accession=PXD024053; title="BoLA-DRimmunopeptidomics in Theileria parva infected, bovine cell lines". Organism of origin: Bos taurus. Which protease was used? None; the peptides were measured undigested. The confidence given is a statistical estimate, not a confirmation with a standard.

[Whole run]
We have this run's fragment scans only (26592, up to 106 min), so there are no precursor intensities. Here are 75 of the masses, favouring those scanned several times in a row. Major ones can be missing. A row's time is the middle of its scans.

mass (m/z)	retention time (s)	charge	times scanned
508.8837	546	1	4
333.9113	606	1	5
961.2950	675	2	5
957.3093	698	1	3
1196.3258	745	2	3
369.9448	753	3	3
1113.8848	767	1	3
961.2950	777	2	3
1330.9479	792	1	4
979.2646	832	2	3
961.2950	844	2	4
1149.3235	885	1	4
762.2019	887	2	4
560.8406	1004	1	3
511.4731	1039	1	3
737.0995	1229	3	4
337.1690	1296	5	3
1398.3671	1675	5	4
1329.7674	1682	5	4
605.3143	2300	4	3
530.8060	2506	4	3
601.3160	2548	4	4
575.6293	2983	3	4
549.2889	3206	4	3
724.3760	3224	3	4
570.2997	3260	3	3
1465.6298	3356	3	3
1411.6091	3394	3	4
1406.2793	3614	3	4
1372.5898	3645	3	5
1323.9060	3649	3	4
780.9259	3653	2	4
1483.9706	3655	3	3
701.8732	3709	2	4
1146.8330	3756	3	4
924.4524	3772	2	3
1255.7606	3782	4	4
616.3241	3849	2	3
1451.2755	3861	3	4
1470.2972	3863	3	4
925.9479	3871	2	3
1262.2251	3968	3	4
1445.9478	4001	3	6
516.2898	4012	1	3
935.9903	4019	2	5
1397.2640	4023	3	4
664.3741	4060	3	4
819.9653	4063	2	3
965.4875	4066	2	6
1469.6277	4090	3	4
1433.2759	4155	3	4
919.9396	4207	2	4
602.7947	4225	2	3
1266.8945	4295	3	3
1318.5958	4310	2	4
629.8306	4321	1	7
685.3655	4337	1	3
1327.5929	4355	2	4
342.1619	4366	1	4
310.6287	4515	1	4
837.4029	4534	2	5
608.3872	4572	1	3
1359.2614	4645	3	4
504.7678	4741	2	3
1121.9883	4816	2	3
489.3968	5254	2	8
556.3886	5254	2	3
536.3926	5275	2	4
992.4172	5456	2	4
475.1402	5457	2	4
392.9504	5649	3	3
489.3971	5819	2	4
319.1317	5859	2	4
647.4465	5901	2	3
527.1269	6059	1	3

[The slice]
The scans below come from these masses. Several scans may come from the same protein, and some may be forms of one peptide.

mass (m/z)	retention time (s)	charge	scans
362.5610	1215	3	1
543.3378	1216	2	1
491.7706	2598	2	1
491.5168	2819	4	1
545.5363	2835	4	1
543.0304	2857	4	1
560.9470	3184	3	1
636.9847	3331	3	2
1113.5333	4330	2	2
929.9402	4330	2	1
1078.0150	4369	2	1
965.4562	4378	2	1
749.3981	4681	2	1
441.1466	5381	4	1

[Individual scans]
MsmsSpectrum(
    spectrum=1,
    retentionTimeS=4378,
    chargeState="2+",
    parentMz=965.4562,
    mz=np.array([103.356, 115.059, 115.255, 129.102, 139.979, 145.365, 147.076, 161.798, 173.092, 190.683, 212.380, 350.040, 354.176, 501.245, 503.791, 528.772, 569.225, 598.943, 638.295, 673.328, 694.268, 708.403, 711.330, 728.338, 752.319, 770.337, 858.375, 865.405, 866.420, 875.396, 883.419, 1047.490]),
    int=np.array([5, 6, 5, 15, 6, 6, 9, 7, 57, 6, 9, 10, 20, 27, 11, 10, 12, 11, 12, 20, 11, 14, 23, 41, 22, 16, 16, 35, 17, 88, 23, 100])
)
Plausible peptides:
1) ATPYSSYIPYNPQQFPG [90%]
Source protein: Ataxin 2 like (ATXN2L, A0A3Q1MR95)
Fragment ions:
mz,ion
173.092,b2
354.176,PQQ internal
501.245,PQQF internal
673.328,y6
711.330,PYSSYI internal
728.338,PYNPQQ internal
752.319,b7-H2O
770.337,b7
865.405,b8-H2O
883.419,b8
1047.490,y9

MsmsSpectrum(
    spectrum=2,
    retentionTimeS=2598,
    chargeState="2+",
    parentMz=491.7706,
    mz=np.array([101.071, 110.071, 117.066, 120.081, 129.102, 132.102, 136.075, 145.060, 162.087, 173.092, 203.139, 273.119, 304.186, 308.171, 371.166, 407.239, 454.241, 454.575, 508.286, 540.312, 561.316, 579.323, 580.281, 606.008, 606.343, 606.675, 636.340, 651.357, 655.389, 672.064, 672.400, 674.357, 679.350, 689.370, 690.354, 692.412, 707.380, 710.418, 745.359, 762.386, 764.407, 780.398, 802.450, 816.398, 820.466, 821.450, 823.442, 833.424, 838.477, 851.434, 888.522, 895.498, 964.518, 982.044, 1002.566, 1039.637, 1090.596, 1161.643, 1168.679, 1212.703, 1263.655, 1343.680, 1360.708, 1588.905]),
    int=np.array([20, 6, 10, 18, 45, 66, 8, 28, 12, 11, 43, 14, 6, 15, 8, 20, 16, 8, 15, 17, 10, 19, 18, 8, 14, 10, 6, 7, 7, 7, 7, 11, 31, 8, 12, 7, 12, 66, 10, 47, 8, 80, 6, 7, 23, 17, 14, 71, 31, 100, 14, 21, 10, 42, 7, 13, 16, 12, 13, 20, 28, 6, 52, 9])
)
Plausible peptides:
1) SGQGLHVTAL [99%]
Source protein: Protein tyrosine phosphatase receptor type C-associated protein (PTPRCAP, Q1RMJ1)
Fragment ions:
mz,ion
101.071,Q immonium
110.071,H immonium
117.066,a2
132.102,y1
145.060,b2
173.092,TA internal
203.139,y2
273.119,b3
304.186,y3
308.171,GLH internal
407.239,GLHV internal
540.312,y5
580.281,b6
651.357,a7
679.350,b7
692.412,y7-H2O
710.418,y7
762.386,b8-H2O
780.398,b8
820.466,y8-H2O
821.450,y8-NH3
823.442,a9
833.424,b9-H2O
838.477,y8
851.434,b9
895.498,y9

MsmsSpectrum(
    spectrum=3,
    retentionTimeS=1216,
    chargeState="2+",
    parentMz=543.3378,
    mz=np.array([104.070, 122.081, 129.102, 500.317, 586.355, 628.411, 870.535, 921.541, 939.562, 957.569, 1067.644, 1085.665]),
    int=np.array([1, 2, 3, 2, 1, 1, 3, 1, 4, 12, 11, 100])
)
Plausible peptides:
1) KSLEKPKQK [99%]
Source protein: AN1-type zinc finger protein 6 (ZFAND6, Q3SZY7)
Fragment ions:
mz,ion
129.102,y1-H2O
500.317,y4
586.355,b5
628.411,y5
870.535,y7
921.541,b8-H2O
939.562,b8
957.569,y8
1085.665,prec

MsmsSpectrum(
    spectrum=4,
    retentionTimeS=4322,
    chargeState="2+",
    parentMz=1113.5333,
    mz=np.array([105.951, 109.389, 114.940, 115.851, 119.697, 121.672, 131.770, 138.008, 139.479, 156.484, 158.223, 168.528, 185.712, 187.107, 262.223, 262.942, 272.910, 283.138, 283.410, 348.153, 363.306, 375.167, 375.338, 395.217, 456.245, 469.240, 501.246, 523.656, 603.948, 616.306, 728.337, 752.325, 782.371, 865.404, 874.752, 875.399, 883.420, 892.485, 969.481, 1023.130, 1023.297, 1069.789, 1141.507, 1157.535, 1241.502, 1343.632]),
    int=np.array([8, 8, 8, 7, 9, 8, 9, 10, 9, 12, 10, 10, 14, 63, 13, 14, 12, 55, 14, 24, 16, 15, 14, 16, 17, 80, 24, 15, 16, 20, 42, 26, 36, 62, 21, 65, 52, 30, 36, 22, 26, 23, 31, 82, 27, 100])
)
Compared with scan 1, this peptide measures about 296.15 Da heavier. Recurring here: that scan's b8. Shifted by that mass: that scan's y6 to 969.481 (y9 here), y9 to 1343.632 (y12 here).
Plausible peptides:
1) ATPYSSYIPYNPQQFPGQPA [90%]
Source protein: Ataxin 2 like (ATXN2L, A0A3Q1MR95)
Fragment ions:
mz,ion
187.107,y2
283.138,PGQ internal
348.153,PYS internal
375.167,PYN internal
469.240,y5
501.246,PQQF internal
616.306,y6
728.337,PYNPQQ internal
752.325,b7-H2O
865.404,b8-H2O
883.420,b8
969.481,y9
1343.632,y12

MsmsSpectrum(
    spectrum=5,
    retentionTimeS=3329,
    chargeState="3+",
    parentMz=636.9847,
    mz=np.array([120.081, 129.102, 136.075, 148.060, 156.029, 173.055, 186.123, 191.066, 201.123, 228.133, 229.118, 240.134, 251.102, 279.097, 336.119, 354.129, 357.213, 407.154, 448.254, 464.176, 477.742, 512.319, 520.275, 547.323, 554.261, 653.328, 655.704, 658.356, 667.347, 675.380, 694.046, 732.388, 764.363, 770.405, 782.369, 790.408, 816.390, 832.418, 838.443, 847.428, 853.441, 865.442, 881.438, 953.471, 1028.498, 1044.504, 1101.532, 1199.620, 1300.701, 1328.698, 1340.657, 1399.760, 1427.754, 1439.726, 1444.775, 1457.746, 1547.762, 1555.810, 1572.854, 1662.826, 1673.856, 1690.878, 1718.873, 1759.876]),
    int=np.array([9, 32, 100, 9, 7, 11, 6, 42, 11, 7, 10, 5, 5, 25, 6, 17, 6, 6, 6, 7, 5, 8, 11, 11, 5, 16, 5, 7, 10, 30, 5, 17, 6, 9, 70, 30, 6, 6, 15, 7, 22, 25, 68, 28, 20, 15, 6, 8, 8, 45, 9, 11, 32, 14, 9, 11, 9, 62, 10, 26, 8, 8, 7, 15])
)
Plausible peptides:
1) VEKYFDVYGKVVQYDG [99%]
Source protein: D-glucuronyl C5-epimerase (GLCE, O18756)
Fragment ions:
mz,ion
120.081,F immonium
136.075,Y immonium
173.055,y2-H2O
186.123,GK internal
191.066,y2
201.123,a2
228.133,VQ internal
229.118,b2
251.102,YD-CO internal
279.097,YD internal
336.119,y3-H2O
354.129,y3
357.213,b3
407.154,QYD internal
448.254,VYGK internal
464.176,y4-H2O
520.275,b4
554.261,KYFD internal
667.347,b5
764.363,b6-H2O
782.369,b6
790.408,y7-H2O
847.428,y8-H2O
853.441,a7
865.442,y8
881.438,b7
1028.498,y9
1044.504,b8
1101.532,b9
1399.760,a12
1427.754,b12
1555.810,b13
1662.826,y14-H2O
1690.878,a14
1718.873,b14

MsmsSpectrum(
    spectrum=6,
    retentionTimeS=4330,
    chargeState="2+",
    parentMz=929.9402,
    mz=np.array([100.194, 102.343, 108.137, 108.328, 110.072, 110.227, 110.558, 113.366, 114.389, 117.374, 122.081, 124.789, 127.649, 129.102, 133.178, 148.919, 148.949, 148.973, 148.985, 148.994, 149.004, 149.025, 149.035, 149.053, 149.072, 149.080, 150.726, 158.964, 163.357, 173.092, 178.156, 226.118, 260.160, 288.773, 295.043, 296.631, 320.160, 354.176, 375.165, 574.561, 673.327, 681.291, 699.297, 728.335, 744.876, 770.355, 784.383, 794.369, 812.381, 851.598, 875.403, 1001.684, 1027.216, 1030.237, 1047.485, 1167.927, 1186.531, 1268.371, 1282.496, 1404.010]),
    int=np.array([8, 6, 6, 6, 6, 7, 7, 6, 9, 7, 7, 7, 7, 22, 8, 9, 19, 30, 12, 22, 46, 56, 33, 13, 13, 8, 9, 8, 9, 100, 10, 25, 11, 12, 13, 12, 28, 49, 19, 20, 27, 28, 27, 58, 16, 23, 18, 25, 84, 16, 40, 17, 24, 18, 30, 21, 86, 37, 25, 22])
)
Compared with scan 1, this peptide measures about 71.03 Da lighter. The peaks in common include that scan's y6 and y9. Moved by the same mass: that scan's b7 to 699.297 (b6 here), b8 to 812.381 (b7 here).
Plausible peptides:
1) TPYSSYIPYNPQQFPG [90%]
Source protein: Ataxin 2 like (ATXN2L, A0A3Q1MR95)
Fragment ions:
mz,ion
173.092,y2
320.160,y3
354.176,PQQ internal
375.165,PYN internal
673.327,y6
681.291,b6-H2O
699.297,b6
728.335,PYNPQQ internal
784.383,a7
794.369,b7-H2O
812.381,b7
1047.485,y9
1186.531,b10

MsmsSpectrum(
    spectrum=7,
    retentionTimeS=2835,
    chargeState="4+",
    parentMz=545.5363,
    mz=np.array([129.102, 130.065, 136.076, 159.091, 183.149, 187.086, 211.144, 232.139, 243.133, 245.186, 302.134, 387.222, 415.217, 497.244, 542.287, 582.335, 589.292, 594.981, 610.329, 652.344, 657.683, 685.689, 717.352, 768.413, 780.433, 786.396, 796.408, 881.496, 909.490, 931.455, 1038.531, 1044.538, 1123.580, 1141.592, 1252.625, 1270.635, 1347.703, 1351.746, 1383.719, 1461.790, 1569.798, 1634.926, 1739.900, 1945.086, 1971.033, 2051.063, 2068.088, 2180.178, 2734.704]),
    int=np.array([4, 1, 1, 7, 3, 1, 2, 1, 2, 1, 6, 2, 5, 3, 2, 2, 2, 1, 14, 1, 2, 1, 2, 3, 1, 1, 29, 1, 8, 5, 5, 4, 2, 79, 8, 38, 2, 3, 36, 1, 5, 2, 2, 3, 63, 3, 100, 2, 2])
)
Plausible peptides:
1) RPGGELWIEPIGTPRERSE [90%]
Source protein: Chromosome 25 C16orf54 homolog (C25H16orf54, A5PKB9)
Fragment ions:
mz,ion
159.091,W immonium
243.133,EL internal
497.244,b5
582.335,a6
610.329,b6
768.413,a7
796.408,b7
881.496,a8
909.490,b8
931.455,y8
1038.531,b9
1044.538,y9
1123.580,y10-H2O
1141.592,y10
1252.625,y11-H2O
1270.635,y11
1383.719,y12
1569.798,y13
Likely also present: IPPDQQRLIFAGKQLEDGR (4+), giving b2 211.144, y2 232.139, y5 589.292, y6 717.352, y17 1971.033, y18 2068.088

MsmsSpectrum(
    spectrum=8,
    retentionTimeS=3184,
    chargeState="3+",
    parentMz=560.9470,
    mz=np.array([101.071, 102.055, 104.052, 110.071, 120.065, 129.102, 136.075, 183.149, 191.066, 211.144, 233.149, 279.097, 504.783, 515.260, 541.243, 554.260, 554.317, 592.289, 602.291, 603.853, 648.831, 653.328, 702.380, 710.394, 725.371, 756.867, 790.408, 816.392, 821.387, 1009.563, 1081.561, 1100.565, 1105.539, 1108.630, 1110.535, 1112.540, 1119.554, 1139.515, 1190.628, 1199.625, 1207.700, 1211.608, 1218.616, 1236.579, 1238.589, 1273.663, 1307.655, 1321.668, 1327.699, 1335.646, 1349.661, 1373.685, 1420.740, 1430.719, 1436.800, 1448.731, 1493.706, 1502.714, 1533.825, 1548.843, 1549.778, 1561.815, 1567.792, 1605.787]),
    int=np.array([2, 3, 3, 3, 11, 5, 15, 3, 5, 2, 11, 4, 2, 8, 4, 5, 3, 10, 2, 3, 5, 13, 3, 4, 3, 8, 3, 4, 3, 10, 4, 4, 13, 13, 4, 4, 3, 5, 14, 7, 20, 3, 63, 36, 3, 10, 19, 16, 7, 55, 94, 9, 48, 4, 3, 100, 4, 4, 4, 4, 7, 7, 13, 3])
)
Relative to scan 5, this peptide measures about 228.11 Da lighter. Shared peaks include that scan's y2. Shifted by that mass: that scan's b6 to 554.260 (b4 here), b7 to 653.328 (b5 here), b8 to 816.392 (b6 here), b13 to 1327.699 (b11 here).
Plausible peptides:
1) KYFDVYGKVVQYDG [90%]
Source protein: D-glucuronyl C5-epimerase (GLCE, O18756)
Fragment ions:
mz,ion
101.071,Q immonium
136.075,Y immonium
191.066,y2
554.260,b4
653.328,b5
790.408,y7-H2O
816.392,b6
1100.565,b9
1110.535,y10-NH3
1327.699,b11
1605.787,b13
Likely also present: LPQSYLIHEHMVIT (3+), giving y1 120.065, b2 211.144, y2 233.149, b6 702.380, b9 1081.561, b10 1218.616, b11 1349.661, b12 1448.731, b13 1561.815, y13 1567.792

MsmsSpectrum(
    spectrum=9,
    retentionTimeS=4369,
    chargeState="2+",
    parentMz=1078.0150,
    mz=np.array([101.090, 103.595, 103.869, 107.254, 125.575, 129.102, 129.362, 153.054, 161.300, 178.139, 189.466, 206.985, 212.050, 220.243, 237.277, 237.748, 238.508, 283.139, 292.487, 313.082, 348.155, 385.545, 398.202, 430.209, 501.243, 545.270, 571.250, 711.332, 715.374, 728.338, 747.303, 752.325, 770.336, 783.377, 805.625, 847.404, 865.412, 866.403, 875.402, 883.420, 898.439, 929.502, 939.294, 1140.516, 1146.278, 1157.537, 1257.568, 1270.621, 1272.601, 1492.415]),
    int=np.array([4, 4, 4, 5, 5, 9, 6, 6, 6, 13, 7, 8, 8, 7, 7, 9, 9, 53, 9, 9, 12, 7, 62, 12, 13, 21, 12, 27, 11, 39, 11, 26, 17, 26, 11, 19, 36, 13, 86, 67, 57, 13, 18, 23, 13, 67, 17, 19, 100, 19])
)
Against scan 4, this peptide measures about 71.04 Da lighter. Recurring here: scan 4's b8. Moved by the same mass: that scan's y5 to 398.202 (y4 here), y6 to 545.270 (y5 here), y9 to 898.439 (y8 here), y12 to 1272.601 (y11 here).
Plausible peptides:
1) ATPYSSYIPYNPQQFPGQP [90%]
Source protein: Ataxin 2 like (ATXN2L, A0A3Q1MR95)
Fragment ions:
mz,ion
283.139,y3-H2O
348.155,PYS internal
398.202,y4
430.209,QFPG internal
501.243,PQQF internal
545.270,y5
711.332,PYSSYI internal
728.338,PYNPQQ internal
752.325,b7-H2O
770.336,b7
865.412,b8-H2O
883.420,b8
898.439,y8
1257.568,b11
1272.601,y11

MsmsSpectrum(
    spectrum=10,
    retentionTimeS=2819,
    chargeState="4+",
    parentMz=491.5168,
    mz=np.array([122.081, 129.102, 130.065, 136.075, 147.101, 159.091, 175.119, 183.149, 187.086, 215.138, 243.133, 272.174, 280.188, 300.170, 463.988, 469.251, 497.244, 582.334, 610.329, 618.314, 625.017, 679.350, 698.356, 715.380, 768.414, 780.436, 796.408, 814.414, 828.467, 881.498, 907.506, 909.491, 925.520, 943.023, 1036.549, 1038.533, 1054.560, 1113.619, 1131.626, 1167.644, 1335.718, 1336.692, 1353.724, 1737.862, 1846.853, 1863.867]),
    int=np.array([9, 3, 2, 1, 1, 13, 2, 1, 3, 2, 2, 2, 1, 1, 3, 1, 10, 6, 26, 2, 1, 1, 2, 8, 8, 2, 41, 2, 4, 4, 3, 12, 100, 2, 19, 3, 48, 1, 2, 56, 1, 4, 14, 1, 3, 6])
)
Against scan 7, the neutral mass is about 216.08 Da lighter. Recurring here: scan 7's b5, b6, b7, b8 and b9. Shifted by that mass: that scan's y8 to 715.380 (y6 here), y9 to 828.467 (y7 here), y10 to 925.520 (y8 here), y11 to 1054.560 (y9 here), y12 to 1167.644 (y10 here).
Plausible peptides:
1) RPGGELWIEPIGTPRER [99%]
Source protein: Chromosome 25 C16orf54 homolog (C25H16orf54, A5PKB9)
Fragment ions:
mz,ion
159.091,W immonium
175.119,y1
215.138,EL-CO internal
243.133,EL internal
272.174,LW-CO internal
300.170,LW internal
469.251,a5
497.244,b5
582.334,a6
610.329,b6
698.356,y6-NH3
715.380,y6
768.414,a7
796.408,b7
828.467,y7
881.498,a8
907.506,y8-H2O
909.491,b8
925.520,y8
1036.549,y9-H2O
1038.533,b9
1054.560,y9
1167.644,y10
1335.718,y11-H2O
1336.692,y11-NH3
1353.724,y11

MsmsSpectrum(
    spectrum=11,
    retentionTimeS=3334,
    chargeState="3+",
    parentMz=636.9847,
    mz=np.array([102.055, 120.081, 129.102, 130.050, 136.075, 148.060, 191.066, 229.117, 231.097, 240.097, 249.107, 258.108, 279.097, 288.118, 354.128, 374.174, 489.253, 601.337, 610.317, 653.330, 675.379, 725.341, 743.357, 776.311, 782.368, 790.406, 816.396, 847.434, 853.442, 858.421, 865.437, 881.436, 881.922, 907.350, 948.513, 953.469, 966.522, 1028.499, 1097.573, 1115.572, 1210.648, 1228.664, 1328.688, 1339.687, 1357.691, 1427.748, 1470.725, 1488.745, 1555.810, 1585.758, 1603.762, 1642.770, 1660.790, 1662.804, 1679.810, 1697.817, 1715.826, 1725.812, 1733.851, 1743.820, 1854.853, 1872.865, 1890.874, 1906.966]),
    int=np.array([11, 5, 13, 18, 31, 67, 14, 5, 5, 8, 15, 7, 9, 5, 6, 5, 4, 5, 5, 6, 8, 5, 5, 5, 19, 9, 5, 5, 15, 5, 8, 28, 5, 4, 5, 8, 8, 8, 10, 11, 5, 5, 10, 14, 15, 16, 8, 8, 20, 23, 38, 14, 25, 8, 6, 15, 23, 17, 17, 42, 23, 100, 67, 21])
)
Same precursor as scan 5 and at about the same time. Shared peaks include that scan's b6, b7, b12, b13, y2, y3, y8 and y9.
Plausible peptides:
1) VEKYFDVYGKVVQYDG [99%]
Source protein: D-glucuronyl C5-epimerase (GLCE, O18756)
Fragment ions:
mz,ion
102.055,E immonium
120.081,F immonium
136.075,Y immonium
191.066,y2
229.117,b2
354.128,y3
782.368,b6
790.406,y7-H2O
847.434,y8-H2O
853.442,a7
865.437,y8
881.436,b7
1028.499,y9
1328.688,b11
1427.748,b12
1555.810,b13
1662.804,y14-H2O

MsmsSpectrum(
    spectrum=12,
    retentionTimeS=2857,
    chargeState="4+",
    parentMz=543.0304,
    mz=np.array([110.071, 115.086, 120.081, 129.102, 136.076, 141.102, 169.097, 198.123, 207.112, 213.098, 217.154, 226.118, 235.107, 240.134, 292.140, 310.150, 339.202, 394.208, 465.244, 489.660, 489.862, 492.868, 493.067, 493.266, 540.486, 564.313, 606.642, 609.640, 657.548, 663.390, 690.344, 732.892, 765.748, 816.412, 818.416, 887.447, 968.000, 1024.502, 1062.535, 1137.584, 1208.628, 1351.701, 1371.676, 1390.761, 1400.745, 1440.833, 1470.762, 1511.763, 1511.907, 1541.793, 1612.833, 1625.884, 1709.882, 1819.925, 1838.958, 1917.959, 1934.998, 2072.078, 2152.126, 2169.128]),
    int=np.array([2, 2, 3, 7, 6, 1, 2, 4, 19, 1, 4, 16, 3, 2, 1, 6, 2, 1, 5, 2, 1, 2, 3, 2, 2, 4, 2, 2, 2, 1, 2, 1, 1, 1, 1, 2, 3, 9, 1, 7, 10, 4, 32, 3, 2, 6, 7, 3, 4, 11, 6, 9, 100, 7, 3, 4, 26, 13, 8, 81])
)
Plausible peptides:
1) SFPQPAAVYAIHAHQQLPHG [99%]
Source protein: Ataxin 2 like (ATXN2L, A0A3Q1MR95)
Fragment ions:
mz,ion
110.071,H immonium
120.081,F immonium
136.076,Y immonium
141.102,PA-CO internal
169.097,PA internal
198.123,PQ-CO internal
207.112,a2
213.098,y2
226.118,PQ internal
235.107,b2
240.134,PAA internal
292.140,y3-H2O
310.150,y3
339.202,QLP internal
394.208,PQPA internal
465.244,PQPAA internal
564.313,PQPAAV internal
816.412,y7
887.447,y8
968.000,y18 2+
1024.502,y9
1137.584,y10
1208.628,y11
1371.676,y12
1470.762,y13
1541.793,y14
1612.833,y15
1709.882,y16
1917.959,y18-NH3
1934.998,y18

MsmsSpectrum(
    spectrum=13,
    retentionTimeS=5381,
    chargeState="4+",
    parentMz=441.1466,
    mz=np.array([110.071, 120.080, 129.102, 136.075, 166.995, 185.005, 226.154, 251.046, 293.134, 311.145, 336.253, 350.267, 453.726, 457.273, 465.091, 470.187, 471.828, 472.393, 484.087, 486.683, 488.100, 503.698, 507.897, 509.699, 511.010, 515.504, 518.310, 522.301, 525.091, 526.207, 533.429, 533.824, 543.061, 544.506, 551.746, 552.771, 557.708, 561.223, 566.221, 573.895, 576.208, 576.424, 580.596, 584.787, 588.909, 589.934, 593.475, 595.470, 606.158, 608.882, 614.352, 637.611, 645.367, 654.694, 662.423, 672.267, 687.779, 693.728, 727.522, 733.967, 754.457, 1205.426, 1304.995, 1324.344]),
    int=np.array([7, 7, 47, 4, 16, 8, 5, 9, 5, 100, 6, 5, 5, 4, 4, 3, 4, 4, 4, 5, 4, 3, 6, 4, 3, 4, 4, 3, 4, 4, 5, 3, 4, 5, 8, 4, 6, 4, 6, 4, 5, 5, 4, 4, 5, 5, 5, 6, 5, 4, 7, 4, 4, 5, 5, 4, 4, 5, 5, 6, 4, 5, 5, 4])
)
Plausible peptides: no peptide assigned

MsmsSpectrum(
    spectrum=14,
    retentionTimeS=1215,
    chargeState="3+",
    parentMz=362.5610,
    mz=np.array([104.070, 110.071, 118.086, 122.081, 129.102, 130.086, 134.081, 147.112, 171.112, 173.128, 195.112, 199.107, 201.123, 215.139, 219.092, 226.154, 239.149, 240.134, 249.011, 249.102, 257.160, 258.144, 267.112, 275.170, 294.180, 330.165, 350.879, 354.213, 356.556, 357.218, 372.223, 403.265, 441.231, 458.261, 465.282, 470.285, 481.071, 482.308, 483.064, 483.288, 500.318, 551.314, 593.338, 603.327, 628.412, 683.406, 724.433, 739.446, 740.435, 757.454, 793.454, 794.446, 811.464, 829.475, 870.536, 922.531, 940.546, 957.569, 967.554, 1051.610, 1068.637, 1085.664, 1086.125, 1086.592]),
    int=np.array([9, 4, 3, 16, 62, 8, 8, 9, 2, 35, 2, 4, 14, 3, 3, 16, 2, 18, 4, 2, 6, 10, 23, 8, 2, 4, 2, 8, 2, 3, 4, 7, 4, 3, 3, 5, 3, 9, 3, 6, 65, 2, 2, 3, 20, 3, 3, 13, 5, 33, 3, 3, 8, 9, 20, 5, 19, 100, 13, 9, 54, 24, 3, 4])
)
Same neutral mass as scan 3, at another charge and at about the same time. Shared peaks include that scan's y4, y5, y7 and y8.
Plausible peptides:
1) KSLEKPKQK [99%]
Source protein: AN1-type zinc finger protein 6 (ZFAND6, Q3SZY7)
Fragment ions:
mz,ion
129.102,y1-H2O
130.086,y1-NH3
147.112,y1
173.128,SL-CO internal
199.107,b2-NH3
201.123,SL internal
226.154,KP internal
257.160,y2-H2O
258.144,y2-NH3
275.170,y2
330.165,SLE internal
354.213,PKQ internal
356.556,prec-H2O 3+
403.265,y3
441.231,b4-NH3
458.261,b4
470.285,b8 2+
482.308,y4-H2O
483.288,y4-NH3
500.318,y4
628.412,y5
683.406,b6
739.446,y6-H2O
740.435,y6-NH3
757.454,y6
870.536,y7
922.531,b8-NH3
940.546,y8-NH3
957.569,y8
1085.664,prec

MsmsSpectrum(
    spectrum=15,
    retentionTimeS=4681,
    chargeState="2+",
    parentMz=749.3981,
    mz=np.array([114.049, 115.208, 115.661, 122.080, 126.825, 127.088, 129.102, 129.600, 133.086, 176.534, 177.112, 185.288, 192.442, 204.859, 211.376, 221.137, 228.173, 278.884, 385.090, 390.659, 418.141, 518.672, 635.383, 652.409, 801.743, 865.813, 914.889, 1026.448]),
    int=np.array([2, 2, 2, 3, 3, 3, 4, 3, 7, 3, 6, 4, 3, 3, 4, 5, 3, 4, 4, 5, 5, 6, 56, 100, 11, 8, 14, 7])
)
Plausible peptides: not identified

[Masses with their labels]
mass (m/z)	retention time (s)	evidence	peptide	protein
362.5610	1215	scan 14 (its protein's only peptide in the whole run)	KSLEKPKQK	ZFAND6 (rests on one peptide)
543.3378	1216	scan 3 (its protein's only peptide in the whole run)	KSLEKPKQK	ZFAND6 (rests on one peptide)
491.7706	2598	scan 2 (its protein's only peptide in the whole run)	SGQGLHVTAL	PTPRCAP (rests on one peptide)
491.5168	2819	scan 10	RPGGELWIEPIGTPRER	C25H16orf54
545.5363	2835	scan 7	RPGGELWIEPIGTPRERSE	C25H16orf54
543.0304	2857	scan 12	SFPQPAAVYAIHAHQQLPHG	ATXN2L
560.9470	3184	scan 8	KYFDVYGKVVQYDG	GLCE
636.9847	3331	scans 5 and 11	VEKYFDVYGKVVQYDG	GLCE
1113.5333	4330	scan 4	ATPYSSYIPYNPQQFPGQPA	ATXN2L
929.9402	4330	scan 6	TPYSSYIPYNPQQFPG	ATXN2L
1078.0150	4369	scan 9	ATPYSSYIPYNPQQFPGQP	ATXN2L
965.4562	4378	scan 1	ATPYSSYIPYNPQQFPG	ATXN2L
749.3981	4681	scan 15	unlabelled	-
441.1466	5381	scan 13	unlabelled	-

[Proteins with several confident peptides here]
- Scans 1, 4, 6, 9 and 12: 5 peptides of Ataxin 2 like (ATXN2L, A0A3Q1MR95). These scans cover residues 783-802 and 940-959 of its 1100 residues.
- Scans 5, 8 and 11: 2 peptides of D-glucuronyl C5-epimerase (GLCE, O18756). These scans cover residues 132-147 of its 617 residues.
- Scans 7 and 10: 2 peptides of Chromosome 25 C16orf54 homolog (C25H16orf54, A5PKB9). These scans cover residues 69-87 of its 218 residues.